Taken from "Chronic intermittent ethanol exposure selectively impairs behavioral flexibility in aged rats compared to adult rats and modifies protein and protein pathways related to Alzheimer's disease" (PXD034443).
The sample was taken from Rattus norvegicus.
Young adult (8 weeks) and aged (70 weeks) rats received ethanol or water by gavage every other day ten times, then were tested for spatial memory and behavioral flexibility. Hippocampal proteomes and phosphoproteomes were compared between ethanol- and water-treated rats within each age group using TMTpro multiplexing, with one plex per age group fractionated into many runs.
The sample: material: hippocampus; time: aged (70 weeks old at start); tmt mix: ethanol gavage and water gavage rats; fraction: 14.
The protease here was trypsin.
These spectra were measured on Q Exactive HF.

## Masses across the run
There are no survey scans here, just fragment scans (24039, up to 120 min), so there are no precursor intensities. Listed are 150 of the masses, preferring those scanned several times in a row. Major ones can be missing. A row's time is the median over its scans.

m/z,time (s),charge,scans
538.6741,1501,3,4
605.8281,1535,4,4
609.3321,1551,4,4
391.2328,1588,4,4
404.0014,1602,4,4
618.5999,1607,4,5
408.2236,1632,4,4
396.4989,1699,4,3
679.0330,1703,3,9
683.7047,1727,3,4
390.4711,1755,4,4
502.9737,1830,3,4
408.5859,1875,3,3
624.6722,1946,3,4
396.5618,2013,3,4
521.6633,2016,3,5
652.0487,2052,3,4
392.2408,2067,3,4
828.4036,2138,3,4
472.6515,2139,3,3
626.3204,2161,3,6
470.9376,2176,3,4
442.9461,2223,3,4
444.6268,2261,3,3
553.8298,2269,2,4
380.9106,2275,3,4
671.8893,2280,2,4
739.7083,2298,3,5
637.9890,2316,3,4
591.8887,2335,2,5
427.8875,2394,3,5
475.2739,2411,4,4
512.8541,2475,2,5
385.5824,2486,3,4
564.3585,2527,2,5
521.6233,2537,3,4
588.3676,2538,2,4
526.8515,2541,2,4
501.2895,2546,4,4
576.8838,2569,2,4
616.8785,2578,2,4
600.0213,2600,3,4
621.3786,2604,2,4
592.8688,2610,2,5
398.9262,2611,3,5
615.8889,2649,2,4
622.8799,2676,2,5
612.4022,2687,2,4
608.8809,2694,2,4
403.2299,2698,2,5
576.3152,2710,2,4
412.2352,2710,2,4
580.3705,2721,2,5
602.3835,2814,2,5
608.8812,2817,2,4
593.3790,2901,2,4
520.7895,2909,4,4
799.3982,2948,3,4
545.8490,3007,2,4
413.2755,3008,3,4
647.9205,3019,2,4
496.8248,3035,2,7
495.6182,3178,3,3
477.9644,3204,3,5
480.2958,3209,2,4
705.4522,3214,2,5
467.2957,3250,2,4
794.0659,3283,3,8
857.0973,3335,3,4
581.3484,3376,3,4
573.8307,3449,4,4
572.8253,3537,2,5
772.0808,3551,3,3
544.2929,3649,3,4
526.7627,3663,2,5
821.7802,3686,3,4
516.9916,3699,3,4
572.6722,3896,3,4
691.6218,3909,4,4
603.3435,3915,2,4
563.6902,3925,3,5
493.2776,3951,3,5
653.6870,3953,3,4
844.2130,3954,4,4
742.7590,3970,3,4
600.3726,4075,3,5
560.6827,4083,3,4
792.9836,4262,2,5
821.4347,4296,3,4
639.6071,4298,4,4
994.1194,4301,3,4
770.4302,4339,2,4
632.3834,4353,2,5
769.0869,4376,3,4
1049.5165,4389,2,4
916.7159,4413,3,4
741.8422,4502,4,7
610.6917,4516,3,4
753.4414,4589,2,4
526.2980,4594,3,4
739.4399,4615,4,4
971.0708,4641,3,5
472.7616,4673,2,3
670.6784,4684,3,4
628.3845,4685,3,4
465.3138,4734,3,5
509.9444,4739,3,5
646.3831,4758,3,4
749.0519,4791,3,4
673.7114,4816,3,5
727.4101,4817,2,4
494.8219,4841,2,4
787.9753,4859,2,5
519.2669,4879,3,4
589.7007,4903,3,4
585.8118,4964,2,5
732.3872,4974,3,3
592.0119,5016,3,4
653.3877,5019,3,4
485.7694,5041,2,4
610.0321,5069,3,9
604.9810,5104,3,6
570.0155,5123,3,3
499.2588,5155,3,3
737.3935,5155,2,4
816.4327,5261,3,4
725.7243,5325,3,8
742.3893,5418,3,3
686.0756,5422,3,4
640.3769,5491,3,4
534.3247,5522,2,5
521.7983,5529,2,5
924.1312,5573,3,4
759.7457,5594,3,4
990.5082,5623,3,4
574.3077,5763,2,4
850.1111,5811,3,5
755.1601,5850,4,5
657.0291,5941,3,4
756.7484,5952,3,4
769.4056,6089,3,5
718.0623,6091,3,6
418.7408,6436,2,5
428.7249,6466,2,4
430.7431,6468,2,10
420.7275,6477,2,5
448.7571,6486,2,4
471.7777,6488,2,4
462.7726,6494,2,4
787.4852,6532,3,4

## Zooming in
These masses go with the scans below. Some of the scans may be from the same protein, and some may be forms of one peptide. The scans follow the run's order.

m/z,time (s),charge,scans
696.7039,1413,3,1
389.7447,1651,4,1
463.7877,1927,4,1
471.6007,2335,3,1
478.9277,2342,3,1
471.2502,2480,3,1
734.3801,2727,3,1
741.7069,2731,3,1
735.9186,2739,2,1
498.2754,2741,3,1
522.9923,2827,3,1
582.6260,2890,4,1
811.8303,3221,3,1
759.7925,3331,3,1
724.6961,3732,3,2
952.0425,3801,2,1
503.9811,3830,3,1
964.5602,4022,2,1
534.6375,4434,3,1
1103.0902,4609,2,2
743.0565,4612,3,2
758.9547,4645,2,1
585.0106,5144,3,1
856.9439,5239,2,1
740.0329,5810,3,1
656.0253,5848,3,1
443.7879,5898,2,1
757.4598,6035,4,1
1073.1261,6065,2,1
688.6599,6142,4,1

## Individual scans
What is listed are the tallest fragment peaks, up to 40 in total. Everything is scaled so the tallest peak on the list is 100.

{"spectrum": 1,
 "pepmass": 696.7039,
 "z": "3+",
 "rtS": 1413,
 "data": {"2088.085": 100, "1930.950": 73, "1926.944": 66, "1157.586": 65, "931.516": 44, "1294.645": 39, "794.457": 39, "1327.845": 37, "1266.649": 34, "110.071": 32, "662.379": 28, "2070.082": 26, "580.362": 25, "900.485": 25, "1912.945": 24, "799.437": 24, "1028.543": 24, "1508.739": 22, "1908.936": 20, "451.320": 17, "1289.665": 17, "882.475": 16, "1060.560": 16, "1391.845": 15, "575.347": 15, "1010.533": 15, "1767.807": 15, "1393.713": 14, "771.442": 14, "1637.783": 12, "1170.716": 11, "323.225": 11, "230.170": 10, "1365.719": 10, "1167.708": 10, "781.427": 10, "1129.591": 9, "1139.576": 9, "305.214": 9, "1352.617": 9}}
Ions assigned: 451.320 -> y1+ | 580.362 -> y2+ | 794.457 -> y4+ | 931.516 -> y5+ | 1060.560 -> y6+ | 1289.665 -> y8+ | 575.347 -> b4+ | 662.379 -> b5+ | 799.437 -> b6+ | 900.485 -> b7+ | 1028.543 -> b8+ | 1157.586 -> b9+ | 1294.645 -> b10+ | 1393.713 -> b11+ | 1508.739 -> b12+ | 1637.783 -> b13+ | 781.427 -> b6-H2O+ | 882.475 -> b7-H2O+ | 1010.533 -> b8-H2O+ | 1139.576 -> b9-H2O+ | 771.442 -> a6+ | 1129.591 -> a9+ | 1266.649 -> a10+ | 1365.719 -> a11+ | 2088.085 -> parent+ | 110.071 -> H immonium | 305.214 -> intact tag
Possible identities: {"[TMTpro]-GAAASHTQEHVN[Deamidated]EK[TMTpro]": "95%"}
Protein: Calpastatin (Cast, P27321)

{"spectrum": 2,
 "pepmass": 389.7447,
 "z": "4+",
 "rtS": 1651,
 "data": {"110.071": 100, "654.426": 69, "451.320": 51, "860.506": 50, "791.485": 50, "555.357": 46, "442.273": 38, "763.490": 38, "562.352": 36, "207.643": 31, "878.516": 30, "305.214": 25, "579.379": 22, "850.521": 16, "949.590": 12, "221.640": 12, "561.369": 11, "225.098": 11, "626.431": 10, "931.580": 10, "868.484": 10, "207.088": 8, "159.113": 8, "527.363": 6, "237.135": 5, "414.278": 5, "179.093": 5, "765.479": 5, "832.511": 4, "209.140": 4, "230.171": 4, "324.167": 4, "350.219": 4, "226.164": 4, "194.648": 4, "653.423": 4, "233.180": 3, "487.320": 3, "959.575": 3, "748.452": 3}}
Ions assigned: 451.320 -> y1+ | 226.164 -> y1++ | 579.379 -> y2+ | 765.479 -> y4+ | 442.273 -> b1+ | 221.640 -> b1++ | 555.357 -> b2+ | 654.426 -> b3+ | 791.485 -> b4+ | 878.516 -> b5+ | 561.369 -> y2-H2O+ | 562.352 -> y2-NH3+ | 748.452 -> y4-NH3+ | 860.506 -> b5-H2O+ | 959.575 -> b6-H2O+ | 414.278 -> a1+ | 527.363 -> a2+ | 626.431 -> a3+ | 763.490 -> a4+ | 850.521 -> a5+ | 207.088 -> int(HS-H2O) | 209.140 -> int(VH-CO) | 225.098 -> int(HS) | 237.135 -> int(VH) | 324.167 -> int(VHS) | 350.219 -> int(LVH) | 110.071 -> H immonium | 305.214 -> intact tag
Possible identities: {"[TMTpro]-HLVHSVQK[TMTpro]": "99%"}
Protein: Disks large-associated protein 2 (Dlgap2, P97837) (or a close relative)

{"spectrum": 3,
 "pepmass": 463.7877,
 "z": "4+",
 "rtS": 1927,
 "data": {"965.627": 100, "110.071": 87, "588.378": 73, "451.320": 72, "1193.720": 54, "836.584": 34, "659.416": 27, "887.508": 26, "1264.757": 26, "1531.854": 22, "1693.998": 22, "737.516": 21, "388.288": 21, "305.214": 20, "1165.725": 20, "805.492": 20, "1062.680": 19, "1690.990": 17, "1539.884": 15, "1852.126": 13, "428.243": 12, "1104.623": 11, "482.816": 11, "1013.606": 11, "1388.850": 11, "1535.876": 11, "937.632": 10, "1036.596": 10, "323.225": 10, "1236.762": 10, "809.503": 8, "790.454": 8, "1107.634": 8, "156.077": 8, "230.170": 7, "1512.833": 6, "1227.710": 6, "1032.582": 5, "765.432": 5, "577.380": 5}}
Ions assigned: 451.320 -> y1+ | 588.378 -> y2+ | 659.416 -> y3+ | 790.454 -> y4+ | 887.508 -> y5+ | 737.516 -> b1+ | 836.584 -> b2+ | 965.627 -> b3+ | 1062.680 -> b4+ | 1193.720 -> b5+ | 1264.757 -> b6+ | 937.632 -> a3+ | 1165.725 -> a5+ | 1236.762 -> a6+ | 1852.126 -> parent+ | 110.071 -> H immonium | 305.214 -> intact tag
Possible identities: {"[TMTpro]-K[TMTpro]VEPMAHK[TMTpro]": "99%"}
Protein: Erythrocyte membrane protein band 4.1-like 2 (Epb41l2, A0A0G2K162)

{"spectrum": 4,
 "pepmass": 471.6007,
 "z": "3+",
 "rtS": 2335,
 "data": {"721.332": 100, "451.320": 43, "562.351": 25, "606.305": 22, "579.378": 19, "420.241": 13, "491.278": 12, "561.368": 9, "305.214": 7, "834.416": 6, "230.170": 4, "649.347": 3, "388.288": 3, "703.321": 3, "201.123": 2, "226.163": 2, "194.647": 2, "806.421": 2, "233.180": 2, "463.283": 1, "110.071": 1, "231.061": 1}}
Ions assigned: 451.320 -> y1+ | 226.163 -> y1++ | 579.378 -> y2+ | 420.241 -> b1+ | 491.278 -> b2+ | 606.305 -> b3+ | 721.332 -> b4+ | 834.416 -> b5+ | 561.368 -> y2-H2O+ | 562.351 -> y2-NH3+ | 703.321 -> b4-H2O+ | 463.283 -> a2+ | 806.421 -> a5+ | 231.061 -> int(DD) | 305.214 -> intact tag
Possible identities: {"[TMTpro]-DADDLQK[TMTpro]": "99%"}
Protein: Apolipoprotein E (Apoe, P02650)

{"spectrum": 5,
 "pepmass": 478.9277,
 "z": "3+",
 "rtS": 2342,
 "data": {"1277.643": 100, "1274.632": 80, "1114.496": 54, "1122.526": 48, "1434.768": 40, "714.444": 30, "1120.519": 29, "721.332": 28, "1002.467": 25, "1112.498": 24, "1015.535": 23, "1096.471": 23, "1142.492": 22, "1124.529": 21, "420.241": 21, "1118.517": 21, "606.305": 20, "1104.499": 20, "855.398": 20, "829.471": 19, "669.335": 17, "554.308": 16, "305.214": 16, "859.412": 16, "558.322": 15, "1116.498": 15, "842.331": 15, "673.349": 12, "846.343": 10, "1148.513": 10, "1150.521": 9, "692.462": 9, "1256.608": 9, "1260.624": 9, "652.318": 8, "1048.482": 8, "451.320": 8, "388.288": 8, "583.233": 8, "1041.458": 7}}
Ions assigned: 451.320 -> y1+ | 692.462 -> y3+ | 829.471 -> y4+ | 1015.535 -> y6+ | 420.241 -> b1+ | 606.305 -> b3+ | 1434.768 -> parent+ | 305.214 -> intact tag
Possible identities: {"[TMTpro]-DADDLQK[TMTpro], carrying a sodium ion in place of a proton (+21.982 Da) at an undetermined site": "40%"}
Protein: Apolipoprotein E (Apoe, P02650), if the peptide is right

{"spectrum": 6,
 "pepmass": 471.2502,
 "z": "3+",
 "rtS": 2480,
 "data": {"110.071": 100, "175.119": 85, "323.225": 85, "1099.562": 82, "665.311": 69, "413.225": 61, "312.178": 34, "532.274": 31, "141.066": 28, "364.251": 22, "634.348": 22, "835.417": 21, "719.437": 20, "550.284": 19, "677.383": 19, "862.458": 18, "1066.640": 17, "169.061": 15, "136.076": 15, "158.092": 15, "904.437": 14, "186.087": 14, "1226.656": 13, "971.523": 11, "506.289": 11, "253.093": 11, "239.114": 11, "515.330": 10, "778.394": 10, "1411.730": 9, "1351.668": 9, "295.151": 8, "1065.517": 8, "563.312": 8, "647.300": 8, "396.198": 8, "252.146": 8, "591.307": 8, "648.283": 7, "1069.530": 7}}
Ions assigned: 175.119 -> y1+ | 312.178 -> y2+ | 413.225 -> y3+ | 550.284 -> y4+ | 665.311 -> y5+ | 778.394 -> y6+ | 835.417 -> y7+ | 634.348 -> b4+ | 862.458 -> b6+ | 158.092 -> y1-NH3+ | 295.151 -> y2-NH3+ | 396.198 -> y3-NH3+ | 532.274 -> y4-H2O+ | 647.300 -> y5-H2O+ | 648.283 -> y5-NH3+ | 904.437 -> y8-H2O+ | 1411.730 -> parent+ | 239.114 -> int(HT) | 253.093 -> int(DH) | 110.071 -> H immonium
Possible identities: {"[TMTpro]-ANSGLDHTHR": "99%"}
Protein: Choline transporter-like protein 1 (Slc44a1, Q8VII6)

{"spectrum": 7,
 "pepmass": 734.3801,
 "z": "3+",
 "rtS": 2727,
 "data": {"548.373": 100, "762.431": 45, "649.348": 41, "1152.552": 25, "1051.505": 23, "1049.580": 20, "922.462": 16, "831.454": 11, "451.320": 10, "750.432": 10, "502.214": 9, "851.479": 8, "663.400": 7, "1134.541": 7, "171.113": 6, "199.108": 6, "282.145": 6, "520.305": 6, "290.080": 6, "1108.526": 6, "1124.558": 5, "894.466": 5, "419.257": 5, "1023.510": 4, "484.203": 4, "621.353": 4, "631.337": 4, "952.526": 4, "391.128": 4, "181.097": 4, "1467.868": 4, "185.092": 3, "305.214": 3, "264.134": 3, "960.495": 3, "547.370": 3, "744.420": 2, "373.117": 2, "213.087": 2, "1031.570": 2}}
Ions assigned: 451.320 -> y1+ | 548.373 -> y2+ | 663.400 -> y3+ | 750.432 -> y4+ | 851.479 -> y5+ | 952.526 -> y6+ | 1049.580 -> y7+ | 419.257 -> b1+ | 520.305 -> b2+ | 649.348 -> b3+ | 762.431 -> b4+ | 922.462 -> b5+ | 1051.505 -> b6+ | 1152.552 -> b7+ | 1031.570 -> y7-H2O+ | 631.337 -> b3-H2O+ | 744.420 -> b4-H2O+ | 1134.541 -> b7-H2O+ | 621.353 -> a3+ | 894.466 -> a5+ | 1023.510 -> a6+ | 1124.558 -> a7+ | 171.113 -> int(TP-CO) | 181.097 -> int(TP-H2O) | 185.092 -> int(DP-CO) | 199.108 -> int(TP) | 213.087 -> int(DP) | 290.080 -> int(C[Carbamidomethyl]E) | 373.117 -> int(C[Carbamidomethyl]ET-H2O) | 391.128 -> int(C[Carbamidomethyl]ET) | 502.214 -> int(PTTSD) | 305.214 -> intact tag
Possible identities: {"[TMTpro]-NTELC[Carbamidomethyl]ETPTTSDPK[TMTpro]": "99%"}
Protein: UBX domain-containing protein 4 (Ubxn4, Q5HZY0)

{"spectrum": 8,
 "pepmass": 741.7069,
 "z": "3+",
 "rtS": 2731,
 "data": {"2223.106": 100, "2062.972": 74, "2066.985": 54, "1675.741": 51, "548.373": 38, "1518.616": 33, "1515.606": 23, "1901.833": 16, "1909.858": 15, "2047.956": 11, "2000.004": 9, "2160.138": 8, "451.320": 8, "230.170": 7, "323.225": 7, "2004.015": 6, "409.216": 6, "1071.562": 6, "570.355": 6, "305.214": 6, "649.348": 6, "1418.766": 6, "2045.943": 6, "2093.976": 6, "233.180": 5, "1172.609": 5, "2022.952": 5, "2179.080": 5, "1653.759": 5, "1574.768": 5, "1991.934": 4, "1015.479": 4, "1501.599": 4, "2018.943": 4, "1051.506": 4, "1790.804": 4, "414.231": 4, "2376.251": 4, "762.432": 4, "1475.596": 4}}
Ions assigned: none made
Possible identities: not identified

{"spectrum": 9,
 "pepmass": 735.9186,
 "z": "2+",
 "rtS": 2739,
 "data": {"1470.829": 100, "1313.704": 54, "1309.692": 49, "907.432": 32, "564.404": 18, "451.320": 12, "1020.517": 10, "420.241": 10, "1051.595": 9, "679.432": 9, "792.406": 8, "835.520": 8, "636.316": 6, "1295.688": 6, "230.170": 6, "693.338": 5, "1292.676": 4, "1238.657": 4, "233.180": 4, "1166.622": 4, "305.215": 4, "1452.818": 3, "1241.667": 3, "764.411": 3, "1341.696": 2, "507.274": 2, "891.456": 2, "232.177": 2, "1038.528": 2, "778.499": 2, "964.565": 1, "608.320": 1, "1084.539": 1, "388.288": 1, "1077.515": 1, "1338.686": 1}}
Ions assigned: 451.320 -> y1+ | 564.404 -> y2+ | 679.432 -> y3+ | 778.499 -> y4+ | 835.520 -> y5+ | 964.565 -> y6+ | 1051.595 -> y7+ | 420.241 -> b1+ | 507.274 -> b2+ | 636.316 -> b3+ | 693.338 -> b4+ | 792.406 -> b5+ | 907.432 -> b6+ | 1020.517 -> b7+ | 608.320 -> a3+ | 764.411 -> a5+ | 1470.829 -> parent+ | 305.215 -> intact tag
Possible identities: {"[TMTpro]-DSEGVDIK[TMTpro]": "99%"}
Protein: Erythrocyte membrane protein band 4.1-like 2 (Epb41l2, A0A0G2K162)

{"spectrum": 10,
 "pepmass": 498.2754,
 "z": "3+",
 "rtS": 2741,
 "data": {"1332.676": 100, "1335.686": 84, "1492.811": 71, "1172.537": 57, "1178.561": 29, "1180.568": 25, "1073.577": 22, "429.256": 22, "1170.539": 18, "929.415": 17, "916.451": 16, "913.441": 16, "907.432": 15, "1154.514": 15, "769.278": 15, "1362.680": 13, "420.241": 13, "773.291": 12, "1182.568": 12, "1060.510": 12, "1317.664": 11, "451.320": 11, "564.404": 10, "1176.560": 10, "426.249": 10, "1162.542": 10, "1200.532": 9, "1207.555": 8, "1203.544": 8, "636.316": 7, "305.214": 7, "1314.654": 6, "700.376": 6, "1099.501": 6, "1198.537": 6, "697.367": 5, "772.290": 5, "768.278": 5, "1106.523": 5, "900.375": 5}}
Ions assigned: 451.320 -> y1+ | 564.404 -> y2+ | 429.256 -> y5++ | 1073.577 -> y7+ | 420.241 -> b1+ | 636.316 -> b3+ | 929.415 -> b6+ | 1492.811 -> parent+ | 305.214 -> intact tag
Possible identities: {"[TMTpro]-DSEGVDIK[TMTpro] and a sodium ion in place of a proton (+21.982 Da), position not fixed by the fragments": "40%"}
Protein: Erythrocyte membrane protein band 4.1-like 2 (Epb41l2, A0A0G2K162), if the peptide is right

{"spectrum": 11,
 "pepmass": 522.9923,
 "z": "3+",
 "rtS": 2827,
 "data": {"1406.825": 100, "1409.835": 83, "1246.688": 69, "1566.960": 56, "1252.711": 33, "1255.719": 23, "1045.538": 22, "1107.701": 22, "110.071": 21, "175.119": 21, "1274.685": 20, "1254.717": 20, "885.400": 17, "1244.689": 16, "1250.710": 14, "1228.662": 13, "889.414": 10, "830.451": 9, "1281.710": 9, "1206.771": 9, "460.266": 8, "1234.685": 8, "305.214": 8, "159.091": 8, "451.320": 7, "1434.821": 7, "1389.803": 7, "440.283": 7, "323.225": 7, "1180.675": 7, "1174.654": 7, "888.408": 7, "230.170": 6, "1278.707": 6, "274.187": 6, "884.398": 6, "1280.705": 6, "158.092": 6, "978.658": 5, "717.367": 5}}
Ions assigned: 175.119 -> y1+ | 460.266 -> y3+ | 717.367 -> y5+ | 830.451 -> y6+ | 978.658 -> b3+ | 1107.701 -> b4+ | 1206.771 -> b5+ | 158.092 -> y1-NH3+ | 1566.960 -> parent+ | 159.091 -> W immonium | 305.214 -> intact tag
Possible identities: {"[TMTpro]-K[TMTpro]IQEVWR": "90%"}
Protein: 3-phosphoinositide-dependent protein kinase 1 (Pdpk1, O55173)

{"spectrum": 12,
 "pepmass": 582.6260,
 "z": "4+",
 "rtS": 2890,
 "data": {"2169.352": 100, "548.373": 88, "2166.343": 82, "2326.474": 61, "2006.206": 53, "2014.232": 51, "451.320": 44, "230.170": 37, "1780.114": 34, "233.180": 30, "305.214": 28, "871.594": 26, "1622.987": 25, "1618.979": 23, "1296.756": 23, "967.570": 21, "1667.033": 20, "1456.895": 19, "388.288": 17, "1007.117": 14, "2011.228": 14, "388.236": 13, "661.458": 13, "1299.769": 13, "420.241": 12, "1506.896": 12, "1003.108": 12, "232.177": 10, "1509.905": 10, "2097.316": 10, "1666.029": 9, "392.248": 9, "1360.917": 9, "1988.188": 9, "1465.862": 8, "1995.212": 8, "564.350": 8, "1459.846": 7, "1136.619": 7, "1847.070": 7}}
Ions assigned: 451.320 -> y1+ | 548.373 -> y2+ | 661.458 -> y3+ | 871.594 -> y5+ | 1360.917 -> y7+ | 420.241 -> b1+ | 967.570 -> b3+ | 1456.895 -> b5+ | 1667.033 -> b7+ | 1780.114 -> b8+ | 392.248 -> a1+ | 305.214 -> intact tag
Possible identities: {"[TMTpro]-DK[TMTpro]DGK[TMTpro]PLLPK[TMTpro]": "99%"}
Protein: Calpastatin (Cast, P27321)

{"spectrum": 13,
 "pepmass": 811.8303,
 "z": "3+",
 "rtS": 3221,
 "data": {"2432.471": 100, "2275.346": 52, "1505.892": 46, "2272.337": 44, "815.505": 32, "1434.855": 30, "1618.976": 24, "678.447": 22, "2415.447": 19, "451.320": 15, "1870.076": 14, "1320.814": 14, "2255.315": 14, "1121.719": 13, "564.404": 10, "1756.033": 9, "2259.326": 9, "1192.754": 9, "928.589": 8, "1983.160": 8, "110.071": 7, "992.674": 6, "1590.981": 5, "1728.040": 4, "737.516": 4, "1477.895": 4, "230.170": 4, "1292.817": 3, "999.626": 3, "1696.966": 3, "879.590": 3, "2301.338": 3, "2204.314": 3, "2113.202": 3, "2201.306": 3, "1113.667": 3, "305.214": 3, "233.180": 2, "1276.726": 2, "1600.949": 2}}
Ions assigned: 451.320 -> y1+ | 564.404 -> y2+ | 678.447 -> y3+ | 815.505 -> y4+ | 928.589 -> y5+ | 999.626 -> y6+ | 1113.667 -> y7+ | 1696.966 -> y13+ | 737.516 -> b1+ | 879.590 -> b3+ | 992.674 -> b4+ | 1121.719 -> b5+ | 1192.754 -> b6+ | 1320.814 -> b7+ | 1434.855 -> b8+ | 1505.892 -> b9+ | 1618.976 -> b10+ | 1756.033 -> b11+ | 1870.076 -> b12+ | 1983.160 -> b13+ | 1292.817 -> a7+ | 1477.895 -> a9+ | 1590.981 -> a10+ | 1728.040 -> a11+ | 110.071 -> H immonium | 305.214 -> intact tag
Possible identities: {"[TMTpro]-K[TMTpro]AALEAQNALHNIK[TMTpro]": "99%"}
Protein: CUGBP Elav-like family member 2 (Celf2, Q792H5)

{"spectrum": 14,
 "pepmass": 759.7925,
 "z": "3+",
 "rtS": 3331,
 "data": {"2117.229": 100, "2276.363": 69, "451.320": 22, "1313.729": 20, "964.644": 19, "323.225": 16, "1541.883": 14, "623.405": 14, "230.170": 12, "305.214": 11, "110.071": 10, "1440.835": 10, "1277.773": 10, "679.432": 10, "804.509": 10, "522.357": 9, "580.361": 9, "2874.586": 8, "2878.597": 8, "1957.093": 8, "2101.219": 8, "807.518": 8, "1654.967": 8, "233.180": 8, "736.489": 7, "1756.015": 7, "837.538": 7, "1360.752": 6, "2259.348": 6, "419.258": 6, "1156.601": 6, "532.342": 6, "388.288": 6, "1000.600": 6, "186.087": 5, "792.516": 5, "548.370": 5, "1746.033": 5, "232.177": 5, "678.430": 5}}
Ions assigned: 451.320 -> y1+ | 522.357 -> y2+ | 623.405 -> y3+ | 736.489 -> y4+ | 837.538 -> y5+ | 1000.600 -> y6+ | 1313.729 -> y9+ | 1746.033 -> y10+ | 419.258 -> b1+ | 532.342 -> b2+ | 964.644 -> b3+ | 1277.773 -> b6+ | 1440.835 -> b7+ | 1541.883 -> b8+ | 1654.967 -> b9+ | 1756.015 -> b10+ | 305.214 -> intact tag
Possible identities: {"[TMTpro]-NIK[TMTpro]PSEYTLTAK[TMTpro]": "99%"}
Protein: Choline transporter-like protein 1 (Slc44a1, Q8VII6)

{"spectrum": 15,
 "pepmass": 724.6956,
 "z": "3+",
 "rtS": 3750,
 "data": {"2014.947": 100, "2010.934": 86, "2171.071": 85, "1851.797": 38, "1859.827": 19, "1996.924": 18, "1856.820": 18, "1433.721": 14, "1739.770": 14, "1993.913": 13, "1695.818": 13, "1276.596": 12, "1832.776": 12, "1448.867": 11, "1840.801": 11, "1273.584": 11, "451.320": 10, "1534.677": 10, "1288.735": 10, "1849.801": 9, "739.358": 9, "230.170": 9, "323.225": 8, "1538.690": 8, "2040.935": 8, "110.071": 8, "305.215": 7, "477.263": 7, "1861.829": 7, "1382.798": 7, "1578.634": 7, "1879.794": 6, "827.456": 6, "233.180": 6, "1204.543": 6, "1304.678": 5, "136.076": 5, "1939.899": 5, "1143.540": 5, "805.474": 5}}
Ions assigned: 451.320 -> y1+ | 827.456 -> y4+ | 1304.678 -> y8+ | 1433.721 -> y9+ | 1695.818 -> y11+ | 477.263 -> b2+ | 739.358 -> b4+ | 136.076 -> Y immonium | 305.215 -> intact tag
Possible identities: {"[TMTpro]-GDFDESLNYPEQK[TMTpro] + a sodium ion in place of a proton (+21.982 Da) (site open)": "40%"}
Protein: Vacuolar protein sorting-associated protein 29 (Vps29, B2RZ78), if the peptide is right

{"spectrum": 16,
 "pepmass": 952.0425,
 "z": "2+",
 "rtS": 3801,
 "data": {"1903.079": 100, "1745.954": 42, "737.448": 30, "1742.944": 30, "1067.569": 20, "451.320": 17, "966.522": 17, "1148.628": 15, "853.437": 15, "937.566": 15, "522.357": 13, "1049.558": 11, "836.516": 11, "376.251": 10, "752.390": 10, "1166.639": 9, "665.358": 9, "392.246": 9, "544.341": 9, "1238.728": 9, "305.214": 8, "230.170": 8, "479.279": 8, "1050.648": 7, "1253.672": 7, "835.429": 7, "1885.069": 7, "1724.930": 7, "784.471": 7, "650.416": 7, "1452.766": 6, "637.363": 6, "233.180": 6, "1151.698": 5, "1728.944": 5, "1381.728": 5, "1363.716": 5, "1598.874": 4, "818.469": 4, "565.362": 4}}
Ions assigned: 451.320 -> y1+ | 522.357 -> y2+ | 650.416 -> y3+ | 737.448 -> y4+ | 836.516 -> y5+ | 937.566 -> y6+ | 1050.648 -> y7+ | 1151.698 -> y8+ | 1238.728 -> y9+ | 392.246 -> b1+ | 479.279 -> b2+ | 665.358 -> b3+ | 752.390 -> b4+ | 853.437 -> b5+ | 966.522 -> b6+ | 1067.569 -> b7+ | 1166.639 -> b8+ | 1253.672 -> b9+ | 1381.728 -> b10+ | 1452.766 -> b11+ | 835.429 -> b5-H2O+ | 1049.558 -> b7-H2O+ | 1148.628 -> b8-H2O+ | 1363.716 -> b10-H2O+ | 637.363 -> a3+ | 1903.079 -> parent+ | 305.214 -> intact tag
Possible identities: {"[TMTpro]-SSWSTLTVSQAK[TMTpro]": "99%"}
Protein: Disks large-associated protein 2 (Dlgap2, P97837)

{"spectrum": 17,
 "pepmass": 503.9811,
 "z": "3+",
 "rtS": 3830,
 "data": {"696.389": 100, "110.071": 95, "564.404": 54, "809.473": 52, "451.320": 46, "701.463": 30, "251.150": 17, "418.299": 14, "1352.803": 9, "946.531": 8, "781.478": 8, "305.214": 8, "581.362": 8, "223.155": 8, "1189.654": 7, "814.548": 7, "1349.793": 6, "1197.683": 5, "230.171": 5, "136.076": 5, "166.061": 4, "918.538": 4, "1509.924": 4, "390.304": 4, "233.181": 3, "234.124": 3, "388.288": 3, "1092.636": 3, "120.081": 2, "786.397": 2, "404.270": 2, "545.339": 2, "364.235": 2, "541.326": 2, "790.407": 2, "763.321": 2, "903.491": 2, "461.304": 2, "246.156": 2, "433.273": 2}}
Ions assigned: 451.320 -> y1+ | 564.404 -> y2+ | 701.463 -> y3+ | 814.548 -> y4+ | 1092.636 -> y6+ | 418.299 -> b1+ | 581.362 -> b2+ | 696.389 -> b3+ | 809.473 -> b4+ | 946.531 -> b5+ | 390.304 -> a1+ | 781.478 -> a4+ | 918.538 -> a5+ | 1509.924 -> parent+ | 223.155 -> int(LH-CO) | 251.150 -> int(LH) | 364.235 -> int(LHL) | 110.071 -> H immonium | 136.076 -> Y immonium | 305.214 -> intact tag
Possible identities: {"[TMTpro]-LYDLHLK[TMTpro]": "99%"}
Protein: Dedicator of cytokinesis protein 4 (Dock4, A0A8I5ZNR8)

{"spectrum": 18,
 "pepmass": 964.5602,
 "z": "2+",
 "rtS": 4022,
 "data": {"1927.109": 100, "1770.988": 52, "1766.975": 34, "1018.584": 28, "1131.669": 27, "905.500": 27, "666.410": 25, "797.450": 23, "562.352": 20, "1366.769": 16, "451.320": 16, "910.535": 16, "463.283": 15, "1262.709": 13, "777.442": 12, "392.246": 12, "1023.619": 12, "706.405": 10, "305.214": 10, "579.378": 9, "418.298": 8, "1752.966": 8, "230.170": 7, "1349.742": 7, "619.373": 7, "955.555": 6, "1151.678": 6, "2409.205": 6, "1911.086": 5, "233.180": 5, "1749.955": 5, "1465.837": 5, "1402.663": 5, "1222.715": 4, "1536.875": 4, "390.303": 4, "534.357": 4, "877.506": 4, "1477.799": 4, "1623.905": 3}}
Ions assigned: 451.320 -> y1+ | 579.378 -> y2+ | 666.410 -> y3+ | 797.450 -> y4+ | 910.535 -> y5+ | 1023.619 -> y6+ | 1151.678 -> y7+ | 1222.715 -> y8+ | 1366.769 -> y10+ | 1465.837 -> y11+ | 1536.875 -> y12+ | 392.246 -> b1+ | 463.283 -> b2+ | 562.352 -> b3+ | 619.373 -> b4+ | 706.405 -> b5+ | 777.442 -> b6+ | 905.500 -> b7+ | 1018.584 -> b8+ | 1131.669 -> b9+ | 1262.709 -> b10+ | 1349.742 -> b11+ | 1477.799 -> b12+ | 534.357 -> a3+ | 877.506 -> a7+ | 955.555 -> parent-H2O++ | 305.214 -> intact tag
Possible identities: {"[TMTpro]-SAVGSAQLLMSQK[TMTpro]": "99%"}
Protein: Disks large-associated protein 2 (Dlgap2, P97837) (or a close relative)

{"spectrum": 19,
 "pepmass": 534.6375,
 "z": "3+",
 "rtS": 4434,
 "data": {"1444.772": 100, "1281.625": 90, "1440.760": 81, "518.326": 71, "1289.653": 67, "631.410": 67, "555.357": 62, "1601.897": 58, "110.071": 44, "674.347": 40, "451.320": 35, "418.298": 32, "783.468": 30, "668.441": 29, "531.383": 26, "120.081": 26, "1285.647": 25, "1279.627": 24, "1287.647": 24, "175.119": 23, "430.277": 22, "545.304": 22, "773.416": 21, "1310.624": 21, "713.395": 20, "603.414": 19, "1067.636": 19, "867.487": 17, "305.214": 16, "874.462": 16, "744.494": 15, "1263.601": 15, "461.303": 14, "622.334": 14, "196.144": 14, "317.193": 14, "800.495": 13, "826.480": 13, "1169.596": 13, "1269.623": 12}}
Ions assigned: 451.320 -> y1+ | 867.487 -> y5+ | 622.334 -> b2+ | 1601.897 -> parent+ | 305.214 -> intact tag
Possible identities: {"[TMTpro]-WMIPPEAK[TMTpro], carrying a sodium ion in place of a proton (+21.982 Da) at an undetermined site": "40%"}
Protein: Isocitrate dehydrogenase [NAD] subunit alpha, mitochondrial (Idh3a, Q99NA5), if the peptide is right

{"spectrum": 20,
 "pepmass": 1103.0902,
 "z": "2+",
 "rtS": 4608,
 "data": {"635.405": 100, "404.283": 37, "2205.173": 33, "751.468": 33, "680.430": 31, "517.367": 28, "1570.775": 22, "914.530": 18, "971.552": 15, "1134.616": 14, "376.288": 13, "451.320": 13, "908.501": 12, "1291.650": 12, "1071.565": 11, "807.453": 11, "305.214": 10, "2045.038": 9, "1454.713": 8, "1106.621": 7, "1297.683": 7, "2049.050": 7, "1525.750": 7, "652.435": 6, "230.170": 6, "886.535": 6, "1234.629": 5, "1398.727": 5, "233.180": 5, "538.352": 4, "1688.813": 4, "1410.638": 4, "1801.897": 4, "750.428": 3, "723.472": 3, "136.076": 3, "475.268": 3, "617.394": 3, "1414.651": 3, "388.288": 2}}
Ions assigned: 451.320 -> y1+ | 538.352 -> y2+ | 635.405 -> y3+ | 750.428 -> y4+ | 807.453 -> y5+ | 908.501 -> y6+ | 1071.565 -> y7+ | 1234.629 -> y8+ | 1291.650 -> y9+ | 1454.713 -> y10+ | 1525.750 -> y11+ | 1688.813 -> y12+ | 1801.897 -> y13+ | 404.283 -> b1+ | 517.367 -> b2+ | 680.430 -> b3+ | 751.468 -> b4+ | 914.530 -> b5+ | 971.552 -> b6+ | 1134.616 -> b7+ | 1297.683 -> b8+ | 1398.727 -> b9+ | 1570.775 -> b11+ | 617.394 -> y3-H2O+ | 376.288 -> a1+ | 652.435 -> a3+ | 723.472 -> a4+ | 886.535 -> a5+ | 1106.621 -> a7+ | 2205.173 -> parent+ | 136.076 -> Y immonium | 305.214 -> intact tag
Possible identities: {"[TMTpro]-VLYAYGYYTGDPSK[TMTpro]": "99%"}
Protein: Microsomal glutathione S-transferase 3 (Mgst3, D4ADS4)

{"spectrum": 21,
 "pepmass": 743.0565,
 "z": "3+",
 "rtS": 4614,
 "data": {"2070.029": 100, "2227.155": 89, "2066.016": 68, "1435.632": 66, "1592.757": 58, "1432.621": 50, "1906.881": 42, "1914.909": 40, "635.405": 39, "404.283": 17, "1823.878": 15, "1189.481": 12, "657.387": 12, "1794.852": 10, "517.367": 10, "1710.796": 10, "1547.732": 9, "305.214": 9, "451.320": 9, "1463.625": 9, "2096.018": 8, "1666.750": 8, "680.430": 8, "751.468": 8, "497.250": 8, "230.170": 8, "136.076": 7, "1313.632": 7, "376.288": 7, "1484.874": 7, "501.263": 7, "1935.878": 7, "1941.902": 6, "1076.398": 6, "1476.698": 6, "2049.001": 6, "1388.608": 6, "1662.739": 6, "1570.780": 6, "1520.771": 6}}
Against scan 20, this peptide measures about 21.98 Da heavier. Shared peaks include scan 20's b1+, b2+, b3+, b4+, y1+ and y3+. Moved by the same mass: scan 20's b11+ to 1592.757, y9+ to 1313.632, y10+ to 1476.698, y11+ to 1547.732, y12+ to 1710.796.
Ions assigned: 451.320 -> y1+ | 635.405 -> y3+ | 1313.632 -> y9+ | 1476.698 -> y10+ | 1547.732 -> y11+ | 1710.796 -> y12+ | 1823.878 -> y13+ | 404.283 -> b1+ | 517.367 -> b2+ | 680.430 -> b3+ | 751.468 -> b4+ | 1592.757 -> b11+ | 376.288 -> a1+ | 2227.155 -> parent+ | 136.076 -> Y immonium | 305.214 -> intact tag
Possible identities: {"[TMTpro]-VLYAYGYYTGDPSK[TMTpro] plus a sodium ion in place of a proton (+21.982 Da), site not determined": "90%"}
Protein: Microsomal glutathione S-transferase 3 (Mgst3, D4ADS4)

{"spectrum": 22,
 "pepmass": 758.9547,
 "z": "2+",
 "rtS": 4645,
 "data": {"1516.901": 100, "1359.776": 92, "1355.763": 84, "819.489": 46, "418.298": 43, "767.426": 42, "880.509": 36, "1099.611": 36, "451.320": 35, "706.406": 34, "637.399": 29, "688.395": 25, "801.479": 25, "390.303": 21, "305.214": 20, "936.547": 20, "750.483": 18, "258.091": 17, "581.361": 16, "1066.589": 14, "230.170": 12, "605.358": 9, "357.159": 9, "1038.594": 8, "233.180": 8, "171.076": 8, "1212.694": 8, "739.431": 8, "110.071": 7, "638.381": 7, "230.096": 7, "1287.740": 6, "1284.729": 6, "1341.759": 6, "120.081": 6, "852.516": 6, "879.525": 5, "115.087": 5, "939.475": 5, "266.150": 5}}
Ions assigned: 451.320 -> y1+ | 637.399 -> y2+ | 750.483 -> y3+ | 879.525 -> y4+ | 936.547 -> y5+ | 1099.611 -> y6+ | 418.298 -> b1+ | 581.361 -> b2+ | 638.381 -> b3+ | 767.426 -> b4+ | 880.509 -> b5+ | 1066.589 -> b6+ | 390.303 -> a1+ | 739.431 -> a4+ | 852.516 -> a5+ | 1038.594 -> a6+ | 1516.901 -> parent+ | 305.214 -> intact tag
Possible identities: {"[TMTpro]-IYGELWK[TMTpro]": "99%"}
Protein: Protein MEMO1 (Memo1, Q4QQR9)

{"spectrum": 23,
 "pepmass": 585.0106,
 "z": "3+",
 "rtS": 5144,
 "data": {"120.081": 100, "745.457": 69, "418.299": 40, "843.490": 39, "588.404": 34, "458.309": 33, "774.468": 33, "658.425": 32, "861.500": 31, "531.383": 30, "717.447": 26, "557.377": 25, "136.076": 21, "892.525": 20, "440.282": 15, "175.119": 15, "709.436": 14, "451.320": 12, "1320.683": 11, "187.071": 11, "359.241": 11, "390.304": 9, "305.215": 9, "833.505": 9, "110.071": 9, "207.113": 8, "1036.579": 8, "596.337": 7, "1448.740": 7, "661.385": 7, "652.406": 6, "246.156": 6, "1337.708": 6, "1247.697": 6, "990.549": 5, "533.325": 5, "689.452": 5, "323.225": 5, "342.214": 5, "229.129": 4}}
Ions assigned: 175.119 -> y1+ | 246.156 -> y2+ | 359.241 -> y3+ | 458.309 -> y4+ | 557.377 -> y5+ | 658.425 -> y6+ | 745.457 -> y7+ | 892.525 -> y8+ | 1036.579 -> y10+ | 418.299 -> b1+ | 531.383 -> b2+ | 588.404 -> b3+ | 717.447 -> b4+ | 774.468 -> b5+ | 861.500 -> b6+ | 229.129 -> y2-NH3+ | 342.214 -> y3-NH3+ | 843.490 -> b6-H2O+ | 390.304 -> a1+ | 689.452 -> a4+ | 833.505 -> a6+ | 187.071 -> int(GE) | 120.081 -> F immonium | 305.215 -> intact tag
Possible identities: {"[TMTpro]-ILGEGSFSTVVLAR": "99%"}
Protein: 3-phosphoinositide-dependent protein kinase 1 (Pdpk1, O55173)

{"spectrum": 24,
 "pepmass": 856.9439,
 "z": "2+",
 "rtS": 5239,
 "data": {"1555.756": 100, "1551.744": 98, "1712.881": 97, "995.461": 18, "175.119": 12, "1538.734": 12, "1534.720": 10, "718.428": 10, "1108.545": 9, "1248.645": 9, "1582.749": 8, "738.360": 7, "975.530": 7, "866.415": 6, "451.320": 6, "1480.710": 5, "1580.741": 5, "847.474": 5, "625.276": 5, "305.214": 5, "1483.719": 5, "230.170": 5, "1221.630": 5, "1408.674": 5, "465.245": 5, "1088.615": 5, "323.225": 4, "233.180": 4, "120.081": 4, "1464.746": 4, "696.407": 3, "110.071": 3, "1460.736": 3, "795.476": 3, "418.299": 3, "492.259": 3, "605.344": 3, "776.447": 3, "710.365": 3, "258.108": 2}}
Ions assigned: 175.119 -> y1+ | 492.259 -> y4+ | 605.344 -> y5+ | 718.428 -> y6+ | 847.474 -> y7+ | 975.530 -> y8+ | 1088.615 -> y9+ | 1248.645 -> y10+ | 465.245 -> b1+ | 625.276 -> b2+ | 738.360 -> b3+ | 866.415 -> b4+ | 995.461 -> b5+ | 1108.545 -> b6+ | 1221.630 -> b7+ | 710.365 -> a3+ | 1712.881 -> parent+ | 305.214 -> intact tag
Possible identities: {"[TMTpro]-C[Carbamidomethyl]C[Carbamidomethyl]IQELLMSVR": "99%"}
Protein: Dedicator of cytokinesis protein 4 (Dock4, A0A8I5ZNR8)

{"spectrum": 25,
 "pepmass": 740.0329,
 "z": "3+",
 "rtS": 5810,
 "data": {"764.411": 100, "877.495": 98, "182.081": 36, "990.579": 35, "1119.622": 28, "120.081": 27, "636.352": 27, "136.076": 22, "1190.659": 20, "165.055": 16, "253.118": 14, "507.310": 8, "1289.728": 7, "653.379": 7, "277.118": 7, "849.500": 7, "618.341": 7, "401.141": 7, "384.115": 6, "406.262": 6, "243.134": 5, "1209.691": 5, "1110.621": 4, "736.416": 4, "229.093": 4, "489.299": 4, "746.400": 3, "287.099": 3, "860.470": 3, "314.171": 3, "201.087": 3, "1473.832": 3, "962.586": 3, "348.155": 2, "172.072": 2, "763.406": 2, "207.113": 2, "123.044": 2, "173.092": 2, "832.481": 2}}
Ions assigned: 182.081 -> y1+ | 253.118 -> y2+ | 406.262 -> b1+ | 507.310 -> b2+ | 636.352 -> b3+ | 764.411 -> b4+ | 877.495 -> b5+ | 990.579 -> b6+ | 1119.622 -> b7+ | 1190.659 -> b8+ | 1289.728 -> b9+ | 489.299 -> b2-H2O+ | 618.341 -> b3-H2O+ | 746.400 -> b4-H2O+ | 860.470 -> b5-NH3+ | 736.416 -> a4+ | 849.500 -> a5+ | 962.586 -> a6+ | 172.072 -> int(NG) | 173.092 -> int(EA-CO) | 201.087 -> int(EA) | 229.093 -> int(NN) | 243.134 -> int(IE) | 277.118 -> int(FE) | 287.099 -> int(NGD) | 314.171 -> int(IEA) | 348.155 -> int(FEA) | 401.141 -> int(NNGD) | 120.081 -> F immonium | 136.076 -> Y immonium
Possible identities: {"[TMTpro]-TTEQLIEAVNNGDFEAY": "99%"}
Protein: Calcium/calmodulin-dependent protein kinase type II subunit beta (Camk2b, P08413)

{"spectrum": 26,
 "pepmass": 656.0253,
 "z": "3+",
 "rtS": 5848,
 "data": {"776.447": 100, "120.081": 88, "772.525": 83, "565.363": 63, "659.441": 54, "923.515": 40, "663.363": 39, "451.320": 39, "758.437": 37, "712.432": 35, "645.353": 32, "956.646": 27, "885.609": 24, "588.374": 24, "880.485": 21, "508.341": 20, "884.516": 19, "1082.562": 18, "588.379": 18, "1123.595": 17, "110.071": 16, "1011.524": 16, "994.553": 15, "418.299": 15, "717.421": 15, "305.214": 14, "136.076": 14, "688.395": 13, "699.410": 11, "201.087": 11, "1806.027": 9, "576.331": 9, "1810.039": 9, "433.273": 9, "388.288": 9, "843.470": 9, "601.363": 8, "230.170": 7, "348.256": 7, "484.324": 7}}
Ions assigned: 451.320 -> y1+ | 508.341 -> y2+ | 565.363 -> y3+ | 712.432 -> y4+ | 843.470 -> y5+ | 576.331 -> b3+ | 663.363 -> b4+ | 776.447 -> b5+ | 923.515 -> b6+ | 994.553 -> b7+ | 1123.595 -> b8+ | 645.353 -> b4-H2O+ | 758.437 -> b5-H2O+ | 201.087 -> int(AE) | 120.081 -> F immonium | 305.214 -> intact tag
Possible identities: {"[TMTpro]-EAASLFAEMFGGK[TMTpro]": "99%"}
Protein: G-protein coupled receptor-associated sorting protein 1 (Gprasp1, Q920R4)

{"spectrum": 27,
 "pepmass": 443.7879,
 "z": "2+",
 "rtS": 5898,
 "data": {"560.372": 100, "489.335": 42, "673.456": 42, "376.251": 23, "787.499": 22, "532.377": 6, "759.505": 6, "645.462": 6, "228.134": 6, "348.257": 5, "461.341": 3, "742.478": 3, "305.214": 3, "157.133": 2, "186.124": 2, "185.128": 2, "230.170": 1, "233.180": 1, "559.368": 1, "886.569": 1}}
Ions assigned: none made
Possible identities: no peptide assigned

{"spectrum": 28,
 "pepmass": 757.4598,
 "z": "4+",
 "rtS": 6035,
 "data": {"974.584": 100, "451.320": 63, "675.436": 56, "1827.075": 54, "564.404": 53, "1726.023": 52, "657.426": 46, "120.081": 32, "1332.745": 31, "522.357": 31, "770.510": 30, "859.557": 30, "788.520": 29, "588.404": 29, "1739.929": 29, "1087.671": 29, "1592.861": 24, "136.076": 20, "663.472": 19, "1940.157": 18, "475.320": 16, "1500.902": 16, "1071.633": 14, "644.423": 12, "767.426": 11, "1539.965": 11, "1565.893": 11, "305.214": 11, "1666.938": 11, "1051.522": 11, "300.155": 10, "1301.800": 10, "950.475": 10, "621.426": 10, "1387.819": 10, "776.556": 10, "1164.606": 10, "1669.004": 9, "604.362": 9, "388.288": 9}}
Ions assigned: 451.320 -> y1+ | 564.404 -> y2+ | 663.472 -> y3+ | 776.556 -> y4+ | 1539.965 -> y8+ | 1669.004 -> y9+ | 1726.023 -> y10+ | 1827.075 -> y11+ | 1940.157 -> y12+ | 475.320 -> b2+ | 588.404 -> b3+ | 675.436 -> b4+ | 788.520 -> b5+ | 859.557 -> b6+ | 974.584 -> b7+ | 1087.671 -> b8+ | 1301.800 -> b10+ | 657.426 -> b4-H2O+ | 770.510 -> b5-H2O+ | 300.155 -> int(IAD) | 305.214 -> intact tag
Possible identities: {"[TMTpro]-AVLSIADLLTGETK[TMTpro]DDLVLK[TMTpro]": "99%"}
Protein: Dedicator of cytokinesis protein 4 (Dock4, A0A8I5ZNR8)

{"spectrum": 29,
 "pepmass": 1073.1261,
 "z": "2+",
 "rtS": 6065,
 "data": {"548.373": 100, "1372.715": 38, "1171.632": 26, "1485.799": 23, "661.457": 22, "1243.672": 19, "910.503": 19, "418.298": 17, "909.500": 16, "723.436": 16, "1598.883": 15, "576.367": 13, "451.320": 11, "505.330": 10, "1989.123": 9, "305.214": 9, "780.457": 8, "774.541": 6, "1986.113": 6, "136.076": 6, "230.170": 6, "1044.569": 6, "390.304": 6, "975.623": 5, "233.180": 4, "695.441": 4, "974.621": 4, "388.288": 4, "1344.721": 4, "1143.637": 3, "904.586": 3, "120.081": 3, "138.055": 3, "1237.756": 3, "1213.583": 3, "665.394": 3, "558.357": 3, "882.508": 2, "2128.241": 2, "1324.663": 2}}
Ions assigned: 451.320 -> y1+ | 548.373 -> y2+ | 661.457 -> y3+ | 774.541 -> y4+ | 974.621 -> y6+ | 418.298 -> b1+ | 505.330 -> b2+ | 576.367 -> b3+ | 723.436 -> b4+ | 780.457 -> b5+ | 909.500 -> b6+ | 1171.632 -> b8+ | 558.357 -> b3-H2O+ | 390.304 -> a1+ | 695.441 -> a4+ | 1143.637 -> a8+ | 120.081 -> F immonium | 136.076 -> Y immonium | 305.214 -> intact tag
Possible identities: {"[TMTpro]-LSAFGEYVAEILPK[TMTpro]": "99%"}
Protein: NADH dehydrogenase [ubiquinone] iron-sulfur protein 3, mitochondrial (Ndufs3, D3ZG43)

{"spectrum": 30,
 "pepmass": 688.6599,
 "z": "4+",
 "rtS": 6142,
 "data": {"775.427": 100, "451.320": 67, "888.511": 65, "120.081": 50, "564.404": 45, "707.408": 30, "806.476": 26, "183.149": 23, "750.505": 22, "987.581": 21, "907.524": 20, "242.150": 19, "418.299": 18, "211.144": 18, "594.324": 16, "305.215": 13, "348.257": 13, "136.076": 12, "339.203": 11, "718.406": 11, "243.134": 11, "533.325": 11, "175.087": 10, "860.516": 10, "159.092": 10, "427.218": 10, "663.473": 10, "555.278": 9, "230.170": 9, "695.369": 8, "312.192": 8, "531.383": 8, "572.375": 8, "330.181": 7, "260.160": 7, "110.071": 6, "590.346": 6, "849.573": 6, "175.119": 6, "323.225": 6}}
Ions assigned: 451.320 -> y1+ | 564.404 -> y2+ | 663.473 -> y3+ | 750.505 -> y4+ | 849.573 -> y5+ | 418.299 -> b1+ | 533.325 -> b2+ | 590.346 -> b3+ | 718.406 -> b4+ | 775.427 -> b5+ | 888.511 -> b6+ | 987.581 -> b7+ | 860.516 -> a6+ | 183.149 -> int(LP-CO) | 211.144 -> int(LP) | 312.192 -> int(TLP) | 427.218 -> int(PLTD) | 555.278 -> int(PLTDQ) | 120.081 -> F immonium | 305.215 -> intact tag
Possible identities: {"[TMTpro]-LN[Deamidated]GQGLVFTLPLTDQVSVIK[TMTpro]": "99%"}
Protein: Splicing factor 3A subunit 1 (Sf3a1, D3ZQM0)

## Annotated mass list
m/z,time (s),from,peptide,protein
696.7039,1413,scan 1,[TMTpro]-GAAASHTQEHVN[Deamidated]EK[TMTpro],Cast
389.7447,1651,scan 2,[TMTpro]-HLVHSVQK[TMTpro],Dlgap2 (or a close relative)
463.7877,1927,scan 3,[TMTpro]-K[TMTpro]VEPMAHK[TMTpro],Epb41l2
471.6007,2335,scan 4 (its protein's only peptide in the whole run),[TMTpro]-DADDLQK[TMTpro],Apoe (rests on one peptide)
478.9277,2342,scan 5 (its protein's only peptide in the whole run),[TMTpro]-DADDLQK[TMTpro] with a sodium ion in place of a proton (+21.982 Da); the site is not settled (only a guess),"Apoe, if the peptide is right (rests on one peptide)"
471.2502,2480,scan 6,[TMTpro]-ANSGLDHTHR,Slc44a1
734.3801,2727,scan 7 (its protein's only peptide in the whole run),[TMTpro]-NTELC[Carbamidomethyl]ETPTTSDPK[TMTpro],Ubxn4 (rests on one peptide)
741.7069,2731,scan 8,unknown,-
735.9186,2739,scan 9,[TMTpro]-DSEGVDIK[TMTpro],Epb41l2
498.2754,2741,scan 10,[TMTpro]-DSEGVDIK[TMTpro] with a sodium ion in place of a proton (+21.982 Da) (unlocalised) (only a guess),"Epb41l2, if the peptide is right"
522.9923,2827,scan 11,[TMTpro]-K[TMTpro]IQEVWR,Pdpk1
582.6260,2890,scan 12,[TMTpro]-DK[TMTpro]DGK[TMTpro]PLLPK[TMTpro],Cast
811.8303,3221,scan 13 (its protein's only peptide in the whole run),[TMTpro]-K[TMTpro]AALEAQNALHNIK[TMTpro],Celf2 (rests on one peptide)
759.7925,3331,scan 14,[TMTpro]-NIK[TMTpro]PSEYTLTAK[TMTpro],Slc44a1
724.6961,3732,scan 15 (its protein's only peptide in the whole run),[TMTpro]-GDFDESLNYPEQK[TMTpro] with a sodium ion in place of a proton (+21.982 Da) (unlocalised) (only a guess),"Vps29, if the peptide is right (rests on one peptide)"
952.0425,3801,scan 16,[TMTpro]-SSWSTLTVSQAK[TMTpro],Dlgap2
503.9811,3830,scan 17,[TMTpro]-LYDLHLK[TMTpro],Dock4
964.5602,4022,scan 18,[TMTpro]-SAVGSAQLLMSQK[TMTpro],Dlgap2 (or a close relative)
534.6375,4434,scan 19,[TMTpro]-WMIPPEAK[TMTpro] + a sodium ion in place of a proton (+21.982 Da) (site open) (only a guess),"Idh3a, if the peptide is right"
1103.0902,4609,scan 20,[TMTpro]-VLYAYGYYTGDPSK[TMTpro],Mgst3
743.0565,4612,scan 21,"[TMTpro]-VLYAYGYYTGDPSK[TMTpro] and a sodium ion in place of a proton (+21.982 Da), position not fixed by the fragments",Mgst3
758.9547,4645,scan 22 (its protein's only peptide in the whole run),[TMTpro]-IYGELWK[TMTpro],Memo1 (rests on one peptide)
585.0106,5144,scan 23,[TMTpro]-ILGEGSFSTVVLAR,Pdpk1
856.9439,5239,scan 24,[TMTpro]-C[Carbamidomethyl]C[Carbamidomethyl]IQELLMSVR,Dock4
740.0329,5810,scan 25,[TMTpro]-TTEQLIEAVNNGDFEAY,Camk2b
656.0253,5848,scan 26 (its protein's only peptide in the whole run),[TMTpro]-EAASLFAEMFGGK[TMTpro],Gprasp1 (rests on one peptide)
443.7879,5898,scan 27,unknown,-
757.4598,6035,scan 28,[TMTpro]-AVLSIADLLTGETK[TMTpro]DDLVLK[TMTpro],Dock4
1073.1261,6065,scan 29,[TMTpro]-LSAFGEYVAEILPK[TMTpro],Ndufs3
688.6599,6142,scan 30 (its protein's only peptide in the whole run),[TMTpro]-LN[Deamidated]GQGLVFTLPLTDQVSVIK[TMTpro],Sf3a1 (rests on one peptide)

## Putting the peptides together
- Scans 1 and 12: 2 peptides of Calpastatin (Cast, P27321). These scans cover residues 17-30 and 493-502 of its 713 residues.
- Scans 2, 16 and 18: 3 peptides of Disks large-associated protein 2 (Dlgap2, P97837). These scans cover residues 234-241, 372-383 and 912-924 of its 1059 residues. 2 of the peptides could also come from a close relative.
- Scans 3 and 9: 2 peptides of Erythrocyte membrane protein band 4.1-like 2 (Epb41l2, A0A0G2K162). These scans cover residues 408-415 and 769-776 of its 1048 residues. Scan 10 may belong here too.
- Scans 6 and 14: 2 peptides of Choline transporter-like protein 1 (Slc44a1, Q8VII6). These scans cover residues 79-88 and 142-153 of its 656 residues.
- Scans 11 and 23: 2 peptides of 3-phosphoinositide-dependent protein kinase 1 (Pdpk1, O55173). These scans cover residues 90-103 and 541-547 of its 559 residues.
- Scans 17, 24 and 28: 3 peptides of Dedicator of cytokinesis protein 4 (Dock4, A0A8I5ZNR8). These scans cover residues 304-323, 733-743 and 1215-1221 of its 1978 residues.